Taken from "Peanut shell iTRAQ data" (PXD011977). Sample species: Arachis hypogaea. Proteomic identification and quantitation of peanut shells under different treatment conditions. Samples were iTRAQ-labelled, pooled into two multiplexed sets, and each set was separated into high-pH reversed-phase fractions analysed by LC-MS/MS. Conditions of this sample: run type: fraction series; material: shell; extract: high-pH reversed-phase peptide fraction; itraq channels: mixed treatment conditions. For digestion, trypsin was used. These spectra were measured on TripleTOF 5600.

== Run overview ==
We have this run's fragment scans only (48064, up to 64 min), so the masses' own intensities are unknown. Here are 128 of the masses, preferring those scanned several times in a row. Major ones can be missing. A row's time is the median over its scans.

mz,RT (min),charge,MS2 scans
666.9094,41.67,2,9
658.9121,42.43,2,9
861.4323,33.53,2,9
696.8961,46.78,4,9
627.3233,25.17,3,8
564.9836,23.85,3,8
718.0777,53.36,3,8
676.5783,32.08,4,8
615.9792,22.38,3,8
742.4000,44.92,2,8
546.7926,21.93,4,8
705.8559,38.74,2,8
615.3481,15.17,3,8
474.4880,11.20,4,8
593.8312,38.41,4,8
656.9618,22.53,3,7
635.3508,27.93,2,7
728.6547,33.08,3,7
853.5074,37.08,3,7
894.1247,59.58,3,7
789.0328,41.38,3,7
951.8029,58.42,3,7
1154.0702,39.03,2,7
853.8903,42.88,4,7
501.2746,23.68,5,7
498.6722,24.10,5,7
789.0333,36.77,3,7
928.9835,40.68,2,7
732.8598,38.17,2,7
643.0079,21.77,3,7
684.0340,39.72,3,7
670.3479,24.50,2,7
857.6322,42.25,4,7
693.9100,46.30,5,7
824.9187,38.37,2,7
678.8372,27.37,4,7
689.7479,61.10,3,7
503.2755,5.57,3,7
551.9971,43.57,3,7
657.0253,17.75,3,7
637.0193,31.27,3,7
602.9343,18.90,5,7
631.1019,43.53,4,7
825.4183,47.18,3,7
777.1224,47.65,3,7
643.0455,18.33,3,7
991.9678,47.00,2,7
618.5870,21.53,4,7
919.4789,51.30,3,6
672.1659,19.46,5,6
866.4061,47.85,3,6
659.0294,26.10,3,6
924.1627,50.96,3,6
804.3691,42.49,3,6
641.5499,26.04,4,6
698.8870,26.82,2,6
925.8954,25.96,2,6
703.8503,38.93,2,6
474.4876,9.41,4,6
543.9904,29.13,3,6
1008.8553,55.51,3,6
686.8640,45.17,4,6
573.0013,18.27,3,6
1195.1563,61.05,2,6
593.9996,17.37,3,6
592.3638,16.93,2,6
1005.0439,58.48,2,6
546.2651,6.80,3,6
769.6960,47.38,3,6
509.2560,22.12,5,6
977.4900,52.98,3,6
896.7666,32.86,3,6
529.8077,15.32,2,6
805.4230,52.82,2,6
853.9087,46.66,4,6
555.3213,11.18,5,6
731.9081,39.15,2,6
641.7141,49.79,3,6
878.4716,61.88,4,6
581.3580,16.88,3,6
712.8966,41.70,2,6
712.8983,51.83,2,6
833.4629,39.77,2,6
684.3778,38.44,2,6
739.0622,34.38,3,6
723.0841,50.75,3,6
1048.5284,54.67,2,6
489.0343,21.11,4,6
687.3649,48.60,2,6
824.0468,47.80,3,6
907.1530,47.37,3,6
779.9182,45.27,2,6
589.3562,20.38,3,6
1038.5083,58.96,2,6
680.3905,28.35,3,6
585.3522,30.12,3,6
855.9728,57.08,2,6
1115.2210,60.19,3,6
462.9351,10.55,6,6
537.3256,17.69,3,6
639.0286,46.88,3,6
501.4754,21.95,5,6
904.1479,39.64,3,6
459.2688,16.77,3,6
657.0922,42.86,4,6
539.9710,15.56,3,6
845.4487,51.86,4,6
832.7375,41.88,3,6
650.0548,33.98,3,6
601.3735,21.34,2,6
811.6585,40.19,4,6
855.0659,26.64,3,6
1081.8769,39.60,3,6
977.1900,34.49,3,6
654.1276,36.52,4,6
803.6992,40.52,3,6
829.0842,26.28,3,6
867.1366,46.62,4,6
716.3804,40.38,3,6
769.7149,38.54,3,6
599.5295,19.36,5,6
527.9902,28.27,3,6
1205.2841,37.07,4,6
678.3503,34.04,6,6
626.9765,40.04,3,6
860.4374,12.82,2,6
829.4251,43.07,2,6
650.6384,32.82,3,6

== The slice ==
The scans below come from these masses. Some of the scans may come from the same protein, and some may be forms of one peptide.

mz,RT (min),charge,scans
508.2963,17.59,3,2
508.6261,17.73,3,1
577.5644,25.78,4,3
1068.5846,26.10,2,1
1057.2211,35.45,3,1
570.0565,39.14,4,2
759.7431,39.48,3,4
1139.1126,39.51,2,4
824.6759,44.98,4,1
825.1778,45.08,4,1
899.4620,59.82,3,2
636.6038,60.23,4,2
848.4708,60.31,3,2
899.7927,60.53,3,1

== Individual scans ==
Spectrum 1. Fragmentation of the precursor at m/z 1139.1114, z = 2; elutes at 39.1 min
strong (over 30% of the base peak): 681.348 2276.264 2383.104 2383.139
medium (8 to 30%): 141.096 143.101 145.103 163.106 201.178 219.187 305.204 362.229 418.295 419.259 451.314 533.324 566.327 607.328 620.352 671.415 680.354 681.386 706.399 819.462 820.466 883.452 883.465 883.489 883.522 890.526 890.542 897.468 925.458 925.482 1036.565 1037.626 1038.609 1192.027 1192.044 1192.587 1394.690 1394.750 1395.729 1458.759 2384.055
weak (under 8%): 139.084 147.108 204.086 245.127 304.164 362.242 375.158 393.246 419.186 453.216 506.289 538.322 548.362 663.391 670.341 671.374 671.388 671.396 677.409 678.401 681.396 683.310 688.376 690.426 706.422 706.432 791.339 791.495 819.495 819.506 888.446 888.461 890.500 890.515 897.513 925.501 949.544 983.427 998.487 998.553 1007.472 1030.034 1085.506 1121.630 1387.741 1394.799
Peaks accounted for: y1 +K[iTRAQ8plex] = 451.314, y3 +GY = 671.396, y5 +PD = 883.489, y10 = 1458.759, b1 +[iTRAQ8plex]-G = 362.229, b2 +G = 419.259, b3 +S = 506.289, b4 +T = 607.328, b5 +V = 706.399, b6 +I = 819.495, b7 +A = 890.526, b11 = 1394.750, a6 = 791.495
Ranked matches:
- [iTRAQ8plex]-GGSTVIAFIEDPDGYK[iTRAQ8plex] 0.99
Source protein: a variant or close relative of lactoylglutathione lyase (Ahy_A01g000788, A0A445EL39)

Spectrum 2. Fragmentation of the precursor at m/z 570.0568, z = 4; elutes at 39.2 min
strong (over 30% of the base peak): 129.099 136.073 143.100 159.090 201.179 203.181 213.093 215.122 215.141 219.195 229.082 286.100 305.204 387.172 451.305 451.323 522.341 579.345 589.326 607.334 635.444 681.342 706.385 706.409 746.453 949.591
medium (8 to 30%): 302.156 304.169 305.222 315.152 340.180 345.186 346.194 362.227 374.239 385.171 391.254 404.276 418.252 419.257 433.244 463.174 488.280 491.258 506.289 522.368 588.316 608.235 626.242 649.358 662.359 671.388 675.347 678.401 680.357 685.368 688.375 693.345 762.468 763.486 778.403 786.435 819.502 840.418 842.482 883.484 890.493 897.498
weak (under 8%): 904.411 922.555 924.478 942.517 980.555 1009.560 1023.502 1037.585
The same neutral mass as scan 1, at another charge and at about the same time. Shared peaks include scan 1's b1, b2, b3, b4, b5, b6, y1 and y5.
Peaks accounted for: y1 +K[iTRAQ8plex] = 451.323, y4 +DGY = 786.435, y5 +P = 883.484, b1 +[iTRAQ8plex]-G = 362.227, b2 +G = 419.257, b3 +S = 506.289, b4 +T = 607.334, b5 +V = 706.409, b6 +I = 819.502, b8 +AF = 1037.585, y5-H2O^2 = 433.244, b3-H2O = 488.280, b4-H2O = 589.326, a2 = 391.254, a4 = 579.345, imm(Y) = 136.073
Ranked matches:
- [iTRAQ8plex]-GGSTVIAFIEDPDGYK[iTRAQ8plex] 0.99
Source protein: a variant or close relative of lactoylglutathione lyase (Ahy_A01g000788, A0A445EL39)

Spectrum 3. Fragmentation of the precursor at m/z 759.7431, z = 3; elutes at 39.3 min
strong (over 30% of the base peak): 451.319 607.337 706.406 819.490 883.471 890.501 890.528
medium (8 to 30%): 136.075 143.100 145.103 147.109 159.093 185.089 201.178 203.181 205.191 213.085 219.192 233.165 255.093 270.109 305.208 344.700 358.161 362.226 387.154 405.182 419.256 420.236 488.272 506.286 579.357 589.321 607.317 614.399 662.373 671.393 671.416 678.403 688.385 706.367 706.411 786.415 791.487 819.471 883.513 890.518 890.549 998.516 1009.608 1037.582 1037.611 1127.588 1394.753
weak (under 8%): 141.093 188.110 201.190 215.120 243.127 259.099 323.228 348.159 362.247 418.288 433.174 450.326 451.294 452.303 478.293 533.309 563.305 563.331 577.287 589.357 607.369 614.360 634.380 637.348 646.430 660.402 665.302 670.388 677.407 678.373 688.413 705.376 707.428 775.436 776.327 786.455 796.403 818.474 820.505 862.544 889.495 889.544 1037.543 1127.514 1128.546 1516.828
Same neutral mass as scan 1, at another charge and at about the same time. The peaks in common include scan 1's b4, b5, b6, b7, b11, y1, y3 and y5.
Peaks accounted for: y1 +K[iTRAQ8plex] = 451.319, y3 +GY = 671.393, y4 +D = 786.415, y5 +P = 883.471, y6 +D = 998.516, b2 +[iTRAQ8plex]-GG = 419.256, b3 +S = 506.286, b4 +T = 607.337, b5 +V = 706.406, b6 +I = 819.490, b7 +A = 890.528, b8 +F = 1037.582, b11 +IED = 1394.753, b3-H2O = 488.272, b4-H2O = 589.321, b5-H2O = 688.385, a3 = 478.293, internal-PDG = 270.109, internal-IED = 358.161, internal-PDGY = 433.174, imm(Y) = 136.075
Ranked matches:
- [iTRAQ8plex]-GGSTVIAFIEDPDGYK[iTRAQ8plex] 0.99
Source protein: a variant or close relative of lactoylglutathione lyase (Ahy_A01g000788, A0A445EL39)

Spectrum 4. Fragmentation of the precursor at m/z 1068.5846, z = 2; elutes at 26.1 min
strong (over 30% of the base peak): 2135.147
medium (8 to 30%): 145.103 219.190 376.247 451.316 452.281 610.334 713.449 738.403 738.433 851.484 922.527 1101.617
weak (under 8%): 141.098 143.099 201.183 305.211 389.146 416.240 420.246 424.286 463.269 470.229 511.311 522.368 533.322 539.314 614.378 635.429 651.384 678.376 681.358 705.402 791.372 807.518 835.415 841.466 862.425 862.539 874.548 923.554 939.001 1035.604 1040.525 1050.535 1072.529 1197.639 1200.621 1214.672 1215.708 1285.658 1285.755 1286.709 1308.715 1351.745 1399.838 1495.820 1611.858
Peaks accounted for: y1 +K[iTRAQ8plex] = 451.316, y2 +Y = 614.378, y3 +V = 713.449, y8 = 1214.672, b1 +[iTRAQ8plex]-A = 376.247, b2 +Y = 539.314, b4 +AQ = 738.403, b5 +I = 851.484, b6 +A = 922.527, b7 +I = 1035.604, b10 +GTD = 1308.715, y8-NH3 = 1197.639, a2 = 511.311, cleaved tag = 305.211
Ranked matches:
- [iTRAQ8plex]-AYAQIAIGTDDVYK[iTRAQ8plex] 0.99
Source protein: lactoylglutathione lyase (Ahy_A01g000788, A0A445EL39)

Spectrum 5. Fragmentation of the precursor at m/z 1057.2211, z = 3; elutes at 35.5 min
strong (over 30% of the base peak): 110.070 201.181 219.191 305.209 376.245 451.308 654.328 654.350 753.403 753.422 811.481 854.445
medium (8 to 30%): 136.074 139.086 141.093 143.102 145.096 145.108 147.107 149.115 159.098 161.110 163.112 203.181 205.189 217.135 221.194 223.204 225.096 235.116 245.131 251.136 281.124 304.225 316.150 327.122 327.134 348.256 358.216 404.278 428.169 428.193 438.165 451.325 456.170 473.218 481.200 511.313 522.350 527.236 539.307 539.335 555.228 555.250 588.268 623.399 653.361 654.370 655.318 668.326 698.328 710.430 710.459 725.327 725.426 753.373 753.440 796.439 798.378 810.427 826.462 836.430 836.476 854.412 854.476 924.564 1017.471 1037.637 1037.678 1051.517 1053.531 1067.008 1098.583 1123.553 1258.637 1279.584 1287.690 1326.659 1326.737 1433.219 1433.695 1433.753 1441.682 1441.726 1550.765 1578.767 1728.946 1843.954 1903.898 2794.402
Peaks accounted for: y1 +K[iTRAQ8plex] = 451.325, y2 +A = 522.350, y3 +T = 623.399, y4 +S = 710.430, y5 +T = 811.481, y6 +L = 924.564, y7 +L = 1037.637, y13^2 = 796.439, y14 +H = 1728.946, y15 +D = 1843.954, y23 = 2794.402, b1 +[iTRAQ8plex]-A = 376.245, b2 +Y = 539.307, b3 +D = 654.350, b4 +V = 753.403, b5 +T = 854.445, b7 +PF = 1098.583, b10 +LDD = 1441.726, b11 +H = 1578.767, b16^2 = 1017.471, b17^2 +V = 1067.008, b18^2 +L = 1123.553, b5-H2O = 836.430, a1 = 348.256, a2 = 511.313, a5 = 826.462, a11 = 1550.765, internal-DVT = 316.150, internal-PGGDE = 456.170, internal-LDDH = 481.200, internal-PFLDD = 588.268, internal-PFLDDH = 725.327, imm(H) = 110.070, imm(Y) = 136.074, cleaved tag = 305.209
Ranked matches:
- [iTRAQ8plex]-AYDVTPFLDDHPGGDEVLLTSTAK[iTRAQ8plex] 0.99
Source protein: Cytochrome b5 heme-binding domain-containing protein (Ahy_A02g009698, A0A445EHT4)

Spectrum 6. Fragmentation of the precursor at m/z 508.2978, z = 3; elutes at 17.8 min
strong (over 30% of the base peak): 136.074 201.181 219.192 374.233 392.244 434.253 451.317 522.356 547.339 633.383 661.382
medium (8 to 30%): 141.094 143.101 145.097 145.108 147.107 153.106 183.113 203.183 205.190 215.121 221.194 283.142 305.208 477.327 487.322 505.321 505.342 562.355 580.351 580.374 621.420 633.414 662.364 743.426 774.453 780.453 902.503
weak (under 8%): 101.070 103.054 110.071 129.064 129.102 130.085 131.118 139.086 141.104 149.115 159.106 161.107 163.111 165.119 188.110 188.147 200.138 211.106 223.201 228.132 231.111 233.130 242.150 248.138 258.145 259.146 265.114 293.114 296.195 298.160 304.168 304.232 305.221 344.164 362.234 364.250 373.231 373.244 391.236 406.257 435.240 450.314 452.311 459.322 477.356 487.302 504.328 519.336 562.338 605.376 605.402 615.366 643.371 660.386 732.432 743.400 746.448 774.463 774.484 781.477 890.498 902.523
Peaks accounted for: y1 +K[iTRAQ8plex] = 451.317, y2 +E = 580.351, y3 +Y = 743.426, y4 +F = 890.498, b1 +[iTRAQ8plex]-S = 392.244, b2 +I = 505.321, b3 +Q = 633.383, b4 +F = 780.453, y2-H2O = 562.355, b2-H2O = 487.322, b3-H2O = 615.366, a1 = 364.250, a2 = 477.327, a3 = 605.402, imm(Q) = 101.070, imm(Y) = 136.074
Ranked matches:
- [iTRAQ8plex]-SIQFYEK[iTRAQ8plex] 0.99
Source protein: lactoylglutathione lyase (Ahy_A01g000788, A0A445EL39)

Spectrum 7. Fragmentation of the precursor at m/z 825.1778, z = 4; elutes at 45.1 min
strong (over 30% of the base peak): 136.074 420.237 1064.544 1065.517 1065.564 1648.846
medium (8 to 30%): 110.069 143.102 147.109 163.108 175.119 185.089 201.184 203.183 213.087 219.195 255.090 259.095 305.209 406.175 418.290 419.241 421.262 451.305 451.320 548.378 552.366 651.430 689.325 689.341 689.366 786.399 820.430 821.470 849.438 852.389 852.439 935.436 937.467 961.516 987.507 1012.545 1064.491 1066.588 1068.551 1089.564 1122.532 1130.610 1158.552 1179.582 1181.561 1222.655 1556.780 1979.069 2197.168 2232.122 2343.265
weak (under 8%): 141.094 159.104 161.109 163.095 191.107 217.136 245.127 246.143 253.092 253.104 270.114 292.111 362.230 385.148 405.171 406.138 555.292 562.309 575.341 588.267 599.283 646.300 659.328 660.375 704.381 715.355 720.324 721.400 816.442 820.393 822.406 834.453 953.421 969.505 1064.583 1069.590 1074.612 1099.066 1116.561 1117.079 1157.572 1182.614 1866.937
Peaks accounted for: y1 +R = 175.119, y3 +ML = 419.241, y5 +QI = 660.375, y6 +C[Carbamidomethyl] = 820.430, y8 +PF = 1064.544, y9 +D = 1179.582, y11^2 +IH = 715.355, y17^2 = 1069.590, b1 +[iTRAQ8plex]-D = 420.237, b4 +PDG = 689.341, b5 +Y = 852.389, b12^2 = 834.453, b15 +PTI = 1979.069, y18-NH3^2 = 1089.564, b6-H2O = 935.436, internal-PFC[Carbamidomethyl]QI = 646.300, imm(H) = 110.069, imm(Y) = 136.074
Ranked matches:
- [iTRAQ8plex]-DPDGYTFGLIQRPTIHDPFC[Carbamidomethyl]QIMLR picked at isotope +3 0.95
- [iTRAQ8plex]-DPDGYTFGLIQ[Deamidated]RPTIHDPFC[Carbamidomethyl]QIMLR picked at isotope +2 0.05
Source protein: lactoylglutathione lyase (Ahy_A01g000788, A0A445EL39)

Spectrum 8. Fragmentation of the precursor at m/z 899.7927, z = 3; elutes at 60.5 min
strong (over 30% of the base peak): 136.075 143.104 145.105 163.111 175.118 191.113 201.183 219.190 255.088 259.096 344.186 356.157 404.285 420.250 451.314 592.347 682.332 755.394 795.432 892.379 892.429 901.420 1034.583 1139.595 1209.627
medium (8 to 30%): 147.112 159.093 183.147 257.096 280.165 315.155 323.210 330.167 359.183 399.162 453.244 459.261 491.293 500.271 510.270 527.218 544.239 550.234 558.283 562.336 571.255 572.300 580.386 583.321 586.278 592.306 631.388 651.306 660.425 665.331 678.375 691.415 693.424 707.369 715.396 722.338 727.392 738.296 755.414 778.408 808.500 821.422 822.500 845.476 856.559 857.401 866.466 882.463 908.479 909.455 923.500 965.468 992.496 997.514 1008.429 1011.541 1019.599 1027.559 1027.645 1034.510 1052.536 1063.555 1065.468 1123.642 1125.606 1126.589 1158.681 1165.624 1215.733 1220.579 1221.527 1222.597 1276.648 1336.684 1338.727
Peaks accounted for: y1 +R = 175.118, y5 = 738.296, y7 +GP = 892.379, b4 = 755.394, b7 +PLS = 1052.536, b8 +I = 1165.624, imm(Y) = 136.075, imm(W) = 159.093
Ranked matches:
- [iTRAQ8plex]-ASEYPLSIVLVGVGDGPWDMMR picked at isotope +1 0.35
Source protein: RING-type domain-containing protein (Ahy_A03g010646, A0A445DN22), if the peptide is right

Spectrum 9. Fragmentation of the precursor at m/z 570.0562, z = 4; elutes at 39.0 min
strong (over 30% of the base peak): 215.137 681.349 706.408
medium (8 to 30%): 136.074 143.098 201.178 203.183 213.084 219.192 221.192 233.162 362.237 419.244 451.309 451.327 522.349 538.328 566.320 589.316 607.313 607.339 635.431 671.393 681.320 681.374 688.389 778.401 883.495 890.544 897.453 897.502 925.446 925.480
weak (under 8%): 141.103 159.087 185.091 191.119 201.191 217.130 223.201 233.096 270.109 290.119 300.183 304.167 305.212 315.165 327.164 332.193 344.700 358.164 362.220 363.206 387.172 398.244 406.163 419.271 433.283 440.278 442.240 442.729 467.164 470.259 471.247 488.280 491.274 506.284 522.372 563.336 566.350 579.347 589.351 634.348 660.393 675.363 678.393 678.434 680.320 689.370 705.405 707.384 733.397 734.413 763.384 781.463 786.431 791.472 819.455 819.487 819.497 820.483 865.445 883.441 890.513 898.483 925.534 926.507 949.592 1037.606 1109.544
The same precursor as scan 2 and at about the same time. Recurring here: that scan's b3, b4, b5, b6, b8, y1, y4 and y5.
Peaks accounted for: y1 +K[iTRAQ8plex] = 451.327, y3 +GY = 671.393, y4 +D = 786.431, y5 +P = 883.495, y5^2 = 442.240, b1 +[iTRAQ8plex]-G = 362.237, b3 +GS = 506.284, b4 +T = 607.339, b5 +V = 706.408, b6 +I = 819.487, b7 +A = 890.513, b8 +F = 1037.606, y7-H2O = 1109.544, b3-H2O = 488.280, b4-H2O = 589.316, b5-H2O = 688.389, a4 = 579.347, imm(Y) = 136.074, cleaved tag = 305.212
Ranked matches:
- [iTRAQ8plex]-GGSTVIAFIEDPDGYK[iTRAQ8plex] 0.99
Source protein: a variant or close relative of lactoylglutathione lyase (Ahy_A01g000788, A0A445EL39)

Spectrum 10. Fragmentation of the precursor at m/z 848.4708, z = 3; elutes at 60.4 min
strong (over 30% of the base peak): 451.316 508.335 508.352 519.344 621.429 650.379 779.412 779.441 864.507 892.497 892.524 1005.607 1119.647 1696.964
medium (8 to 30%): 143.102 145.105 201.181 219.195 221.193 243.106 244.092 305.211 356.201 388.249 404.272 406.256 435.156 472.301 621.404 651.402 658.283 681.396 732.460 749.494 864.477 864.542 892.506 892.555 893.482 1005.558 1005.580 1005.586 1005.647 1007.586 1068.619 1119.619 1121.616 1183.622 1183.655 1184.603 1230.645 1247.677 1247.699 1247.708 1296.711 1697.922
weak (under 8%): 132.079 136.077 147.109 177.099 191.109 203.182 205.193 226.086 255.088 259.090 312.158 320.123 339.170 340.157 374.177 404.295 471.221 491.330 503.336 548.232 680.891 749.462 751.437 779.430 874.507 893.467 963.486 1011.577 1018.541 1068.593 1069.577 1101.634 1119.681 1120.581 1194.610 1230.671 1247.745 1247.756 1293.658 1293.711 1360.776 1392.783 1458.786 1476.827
Peaks accounted for: y1 +K[iTRAQ8plex] = 451.316, y2 +G = 508.335, y3 +L = 621.429, y4 +Q = 749.494, y5 +D = 864.507, y6 +F = 1011.577, y7 +G = 1068.593, y8 +D = 1183.622, y9 +L = 1296.711, y16^2 = 1069.577, b1 +[iTRAQ8plex]-T = 406.256, b2 +L = 519.344, b3 +M = 650.379, b4 +E = 779.430, b5 +L = 892.506, b6 +L = 1005.586, b7 +N = 1119.647, b8 +Q = 1247.699, b9 +L = 1360.776, y4-NH3 = 732.460, b5-H2O = 874.507, b7-H2O = 1101.634, b8-NH3 = 1230.671, b10-NH3 = 1458.786, internal-DGF = 320.123, internal-LME = 374.177, internal-NQLD = 471.221, cleaved tag = 305.211
Ranked matches:
- [iTRAQ8plex]-TLMELLNQLDGFDQLGK[iTRAQ8plex] 0.99
Source protein: AAA+ ATPase domain-containing protein (Ahy_A06g026310, A0A445CK35)

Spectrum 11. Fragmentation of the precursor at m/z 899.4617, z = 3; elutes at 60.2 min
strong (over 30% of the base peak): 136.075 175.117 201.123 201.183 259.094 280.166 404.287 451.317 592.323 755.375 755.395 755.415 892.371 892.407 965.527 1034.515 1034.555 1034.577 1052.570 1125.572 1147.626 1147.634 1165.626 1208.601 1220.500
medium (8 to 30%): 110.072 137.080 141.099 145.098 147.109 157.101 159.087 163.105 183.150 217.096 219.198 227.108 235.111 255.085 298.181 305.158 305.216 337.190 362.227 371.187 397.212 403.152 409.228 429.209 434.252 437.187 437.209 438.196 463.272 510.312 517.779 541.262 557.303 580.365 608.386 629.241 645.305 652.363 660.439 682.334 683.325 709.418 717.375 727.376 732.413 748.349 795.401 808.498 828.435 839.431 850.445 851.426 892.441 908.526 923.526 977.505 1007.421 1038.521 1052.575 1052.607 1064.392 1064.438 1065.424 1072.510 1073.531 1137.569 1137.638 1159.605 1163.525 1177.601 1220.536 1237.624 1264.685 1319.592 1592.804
Peaks accounted for: y1 +R = 175.117, y7 = 892.371, y8 +D = 1007.421, y9 +G = 1064.438, y11 +GV = 1220.536, y12 +V = 1319.592, b3 +[iTRAQ8plex]-ASE = 592.323, b4 +Y = 755.395, b6 +PL = 965.527, b7 +S = 1052.570, b8 +I = 1165.626, b9 +V = 1264.685, b7-H2O = 1034.555, b8-H2O = 1147.634, imm(Y) = 136.075, cleaved tag = 305.216
Ranked matches:
- [iTRAQ8plex]-ASEYPLSIVLVGVGDGPWDMMR 0.99
Source protein: RING-type domain-containing protein (Ahy_A03g010646, A0A445DN22)

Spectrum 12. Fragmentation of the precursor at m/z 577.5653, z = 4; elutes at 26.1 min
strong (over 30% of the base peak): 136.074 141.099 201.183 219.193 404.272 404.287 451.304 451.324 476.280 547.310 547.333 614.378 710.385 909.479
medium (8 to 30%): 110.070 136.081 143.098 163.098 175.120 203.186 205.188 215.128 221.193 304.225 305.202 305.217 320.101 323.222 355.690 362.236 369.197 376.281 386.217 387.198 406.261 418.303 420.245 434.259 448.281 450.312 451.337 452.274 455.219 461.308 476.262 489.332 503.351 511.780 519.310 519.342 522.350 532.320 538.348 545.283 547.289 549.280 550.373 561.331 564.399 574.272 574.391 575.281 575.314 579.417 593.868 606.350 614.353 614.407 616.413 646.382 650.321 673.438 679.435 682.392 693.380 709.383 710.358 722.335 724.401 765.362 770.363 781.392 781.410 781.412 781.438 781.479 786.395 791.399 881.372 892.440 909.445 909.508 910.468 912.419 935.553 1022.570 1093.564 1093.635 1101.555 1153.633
Compared with scan 4, this peptide measures about 171.08 Da heavier. Recurring here: that scan's y1 and y2. Shifted by that mass: that scan's b2 to 710.385 (b4 here), b4 to 909.479 (b6 here), b5 to 1022.570 (b7 here).
Peaks accounted for: y1 +K[iTRAQ8plex] = 451.324, y2 +Y = 614.378, y7 = 1101.555, b1 +[iTRAQ8plex]-G = 362.236, b2 +N = 476.280, b3 +A = 547.310, b4 +Y = 710.385, b5 +A = 781.412, b6 +Q = 909.479, b7 +I = 1022.570, b6-NH3 = 892.440, a2 = 448.281, a3 = 519.310, imm(Y) = 136.074, cleaved tag = 305.217
Ranked matches:
- [iTRAQ8plex]-GNAYAQIAIGTDDVYK[iTRAQ8plex] 0.99
Source protein: lactoylglutathione lyase (Ahy_A01g000788, A0A445EL39)

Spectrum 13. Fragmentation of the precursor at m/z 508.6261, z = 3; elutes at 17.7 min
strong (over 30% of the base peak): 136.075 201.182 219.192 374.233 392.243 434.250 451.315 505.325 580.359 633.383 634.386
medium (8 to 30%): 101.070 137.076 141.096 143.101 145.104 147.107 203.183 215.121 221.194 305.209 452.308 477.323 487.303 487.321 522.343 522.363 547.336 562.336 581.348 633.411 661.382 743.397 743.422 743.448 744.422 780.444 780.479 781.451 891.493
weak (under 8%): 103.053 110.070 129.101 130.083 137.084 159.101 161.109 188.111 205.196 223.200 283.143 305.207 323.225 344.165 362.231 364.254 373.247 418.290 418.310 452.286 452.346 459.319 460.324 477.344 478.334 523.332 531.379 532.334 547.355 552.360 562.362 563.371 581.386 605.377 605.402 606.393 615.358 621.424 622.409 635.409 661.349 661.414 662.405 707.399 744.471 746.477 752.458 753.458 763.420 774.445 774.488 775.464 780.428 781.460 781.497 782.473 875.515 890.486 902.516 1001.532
Peaks accounted for: y1 +K[iTRAQ8plex] = 451.315, y2 +E = 580.359, y3 +Y = 743.422, y4 +F = 890.486, b1 +[iTRAQ8plex]-S = 392.243, b2 +I = 505.325, b3 +Q = 633.383, b4 +F = 780.444, b4-NH3 = 763.420, a4 = 752.458, imm(Q) = 101.070, imm(Y) = 136.075, cleaved tag = 305.209, b3 iso1 = 634.386, y3 iso1 = 744.422, a4 iso1 = 753.458, b4 iso1 = 781.451, y4 iso1 = 891.493
Ranked matches:
- [iTRAQ8plex]-SIQFYEK[iTRAQ8plex] picked at isotope +1 0.99
Source protein: lactoylglutathione lyase (Ahy_A01g000788, A0A445EL39)

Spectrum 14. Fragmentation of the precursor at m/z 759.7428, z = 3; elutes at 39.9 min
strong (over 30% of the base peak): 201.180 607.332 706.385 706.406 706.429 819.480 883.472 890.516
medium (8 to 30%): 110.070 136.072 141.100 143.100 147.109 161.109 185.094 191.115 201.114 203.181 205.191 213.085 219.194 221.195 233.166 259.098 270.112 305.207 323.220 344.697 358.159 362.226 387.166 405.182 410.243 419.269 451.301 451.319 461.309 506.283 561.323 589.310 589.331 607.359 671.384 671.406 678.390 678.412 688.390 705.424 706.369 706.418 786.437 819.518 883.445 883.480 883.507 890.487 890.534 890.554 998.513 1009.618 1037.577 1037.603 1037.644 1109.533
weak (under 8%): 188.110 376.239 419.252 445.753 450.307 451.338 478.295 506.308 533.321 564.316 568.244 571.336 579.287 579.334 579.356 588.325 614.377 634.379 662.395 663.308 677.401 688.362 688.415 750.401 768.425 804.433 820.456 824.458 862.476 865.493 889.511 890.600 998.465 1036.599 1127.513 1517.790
The same precursor as scan 3. Shared peaks include scan 3's b5, b6, b7, b8, y1, y3, y5 and y6.
Peaks accounted for: y1 +K[iTRAQ8plex] = 451.319, y2 +Y = 614.377, y3 +G = 671.406, y4 +D = 786.437, y5 +P = 883.480, y6 +D = 998.513, b2 +[iTRAQ8plex]-GG = 419.252, b3 +S = 506.283, b4 +T = 607.332, b5 +V = 706.406, b6 +I = 819.480, b7 +A = 890.534, b8 +F = 1037.603, y4-H2O = 768.425, y7-H2O = 1109.533, b4-H2O = 589.331, b5-H2O = 688.390, a3 = 478.295, a5 = 678.412, internal-IED = 358.159
Ranked matches:
- [iTRAQ8plex]-GGSTVIAFIEDPDGYK[iTRAQ8plex] 0.99
Source protein: a variant or close relative of lactoylglutathione lyase (Ahy_A01g000788, A0A445EL39)

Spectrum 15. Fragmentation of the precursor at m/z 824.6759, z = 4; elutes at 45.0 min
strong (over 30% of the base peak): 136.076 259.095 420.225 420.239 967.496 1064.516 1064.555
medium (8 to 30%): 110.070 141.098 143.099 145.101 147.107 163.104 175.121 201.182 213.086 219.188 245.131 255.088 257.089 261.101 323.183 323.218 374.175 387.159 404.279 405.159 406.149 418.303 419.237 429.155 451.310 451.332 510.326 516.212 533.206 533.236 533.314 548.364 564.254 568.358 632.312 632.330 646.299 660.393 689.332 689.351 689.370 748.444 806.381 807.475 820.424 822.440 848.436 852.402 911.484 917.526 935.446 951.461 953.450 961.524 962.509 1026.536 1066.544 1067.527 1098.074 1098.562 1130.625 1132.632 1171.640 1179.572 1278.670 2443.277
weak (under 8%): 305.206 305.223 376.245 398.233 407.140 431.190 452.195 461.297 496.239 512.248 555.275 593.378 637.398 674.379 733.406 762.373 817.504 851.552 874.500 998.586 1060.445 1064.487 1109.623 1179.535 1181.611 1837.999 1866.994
Peaks accounted for: y1 +R = 175.121, y3 +ML = 419.237, y5 +QI = 660.393, y6 +C[Carbamidomethyl] = 820.424, y7 +F = 967.496, y8 +P = 1064.555, y9 +D = 1179.572, y18^2 = 1098.074, y19^2 +F = 1171.640, y20 +T = 2443.277, b1 +[iTRAQ8plex]-D = 420.239, b3 +PD = 632.312, b4 +G = 689.332, b5 +Y = 852.402, b6 +T = 953.450, b6-H2O = 935.446, internal-PFC[Carbamidomethyl] = 405.159, internal-PFC[Carbamidomethyl]QI = 646.299, imm(H) = 110.070, imm(Y) = 136.076
Ranked matches:
- [iTRAQ8plex]-DPDGYTFGLIQRPTIHDPFC[Carbamidomethyl]QIMLR picked at isotope +1 0.98
Source protein: lactoylglutathione lyase (Ahy_A01g000788, A0A445EL39)

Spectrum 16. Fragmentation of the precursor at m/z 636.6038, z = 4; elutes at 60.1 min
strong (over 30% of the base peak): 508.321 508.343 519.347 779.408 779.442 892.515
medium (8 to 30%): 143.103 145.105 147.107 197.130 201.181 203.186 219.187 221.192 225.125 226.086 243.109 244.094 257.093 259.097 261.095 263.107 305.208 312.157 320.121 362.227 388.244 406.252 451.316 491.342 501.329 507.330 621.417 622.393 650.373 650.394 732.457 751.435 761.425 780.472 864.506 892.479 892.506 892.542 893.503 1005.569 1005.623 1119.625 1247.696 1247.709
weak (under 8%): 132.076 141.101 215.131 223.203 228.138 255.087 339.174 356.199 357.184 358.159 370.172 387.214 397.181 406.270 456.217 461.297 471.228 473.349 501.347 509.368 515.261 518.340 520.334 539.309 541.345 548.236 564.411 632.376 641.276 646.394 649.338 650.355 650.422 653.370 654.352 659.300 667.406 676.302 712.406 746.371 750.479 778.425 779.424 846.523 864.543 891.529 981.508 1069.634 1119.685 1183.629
Same neutral mass as scan 10, at another charge and at about the same time. Recurring here: scan 10's b5, b7, b8, y1, y2, y3, y5 and y8.
Peaks accounted for: y1 +K[iTRAQ8plex] = 451.316, y2 +G = 508.343, y3 +L = 621.417, y5 +DQ = 864.506, y8 +DGF = 1183.629, b2 +[iTRAQ8plex]-TL = 519.347, b3 +M = 650.394, b4 +E = 779.424, b5 +L = 892.515, b7 +LN = 1119.625, b8 +Q = 1247.696, y4-NH3 = 732.457, b2-H2O = 501.329, b3-H2O = 632.376, b4-H2O = 761.425, a2 = 491.342, a3 = 622.393, a4 = 751.435, internal-DGF = 320.121
Ranked matches:
- [iTRAQ8plex]-TLMELLNQLDGFDQLGK[iTRAQ8plex] 0.99
Source protein: AAA+ ATPase domain-containing protein (Ahy_A06g026310, A0A445CK35)

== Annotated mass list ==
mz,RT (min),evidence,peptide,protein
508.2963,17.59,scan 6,[iTRAQ8plex]-SIQFYEK[iTRAQ8plex],lactoylglutathione lyase (A0A445EL39)
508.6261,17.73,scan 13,[iTRAQ8plex]-SIQFYEK[iTRAQ8plex] picked at isotope +1,lactoylglutathione lyase (A0A445EL39)
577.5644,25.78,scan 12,[iTRAQ8plex]-GNAYAQIAIGTDDVYK[iTRAQ8plex],lactoylglutathione lyase (A0A445EL39)
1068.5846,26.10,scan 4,[iTRAQ8plex]-AYAQIAIGTDDVYK[iTRAQ8plex],lactoylglutathione lyase (A0A445EL39)
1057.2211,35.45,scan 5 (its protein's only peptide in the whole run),[iTRAQ8plex]-AYDVTPFLDDHPGGDEVLLTSTAK[iTRAQ8plex],Cytochrome b5 heme-binding domain-containing protein (A0A445EHT4) (rests on one peptide)
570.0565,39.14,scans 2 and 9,[iTRAQ8plex]-GGSTVIAFIEDPDGYK[iTRAQ8plex],a variant or close relative of lactoylglutathione lyase (A0A445EL39)
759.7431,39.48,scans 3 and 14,[iTRAQ8plex]-GGSTVIAFIEDPDGYK[iTRAQ8plex],a variant or close relative of lactoylglutathione lyase (A0A445EL39)
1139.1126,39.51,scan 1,[iTRAQ8plex]-GGSTVIAFIEDPDGYK[iTRAQ8plex],a variant or close relative of lactoylglutathione lyase (A0A445EL39)
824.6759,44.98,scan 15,[iTRAQ8plex]-DPDGYTFGLIQRPTIHDPFC[Carbamidomethyl]QIMLR picked at isotope +1,lactoylglutathione lyase (A0A445EL39)
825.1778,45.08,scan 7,[iTRAQ8plex]-DPDGYTFGLIQRPTIHDPFC[Carbamidomethyl]QIMLR picked at isotope +3,lactoylglutathione lyase (A0A445EL39)
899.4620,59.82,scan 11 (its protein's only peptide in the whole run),[iTRAQ8plex]-ASEYPLSIVLVGVGDGPWDMMR,RING-type domain-containing protein (A0A445DN22) (rests on one peptide)
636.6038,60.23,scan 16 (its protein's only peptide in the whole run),[iTRAQ8plex]-TLMELLNQLDGFDQLGK[iTRAQ8plex],AAA+ ATPase domain-containing protein (A0A445CK35) (rests on one peptide)
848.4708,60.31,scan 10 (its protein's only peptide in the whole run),[iTRAQ8plex]-TLMELLNQLDGFDQLGK[iTRAQ8plex],AAA+ ATPase domain-containing protein (A0A445CK35) (rests on one peptide)
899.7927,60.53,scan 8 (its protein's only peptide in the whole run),[iTRAQ8plex]-ASEYPLSIVLVGVGDGPWDMMR picked at isotope +1 (only a guess),"RING-type domain-containing protein (A0A445DN22), if the peptide is right (rests on one peptide)"

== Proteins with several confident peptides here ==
- Scans 1, 2, 3, 4, 6, 7, 9, 12, 13, 14 and 15: 5 peptides of lactoylglutathione lyase (Ahy_A01g000788, A0A445EL39) or of its close relatives.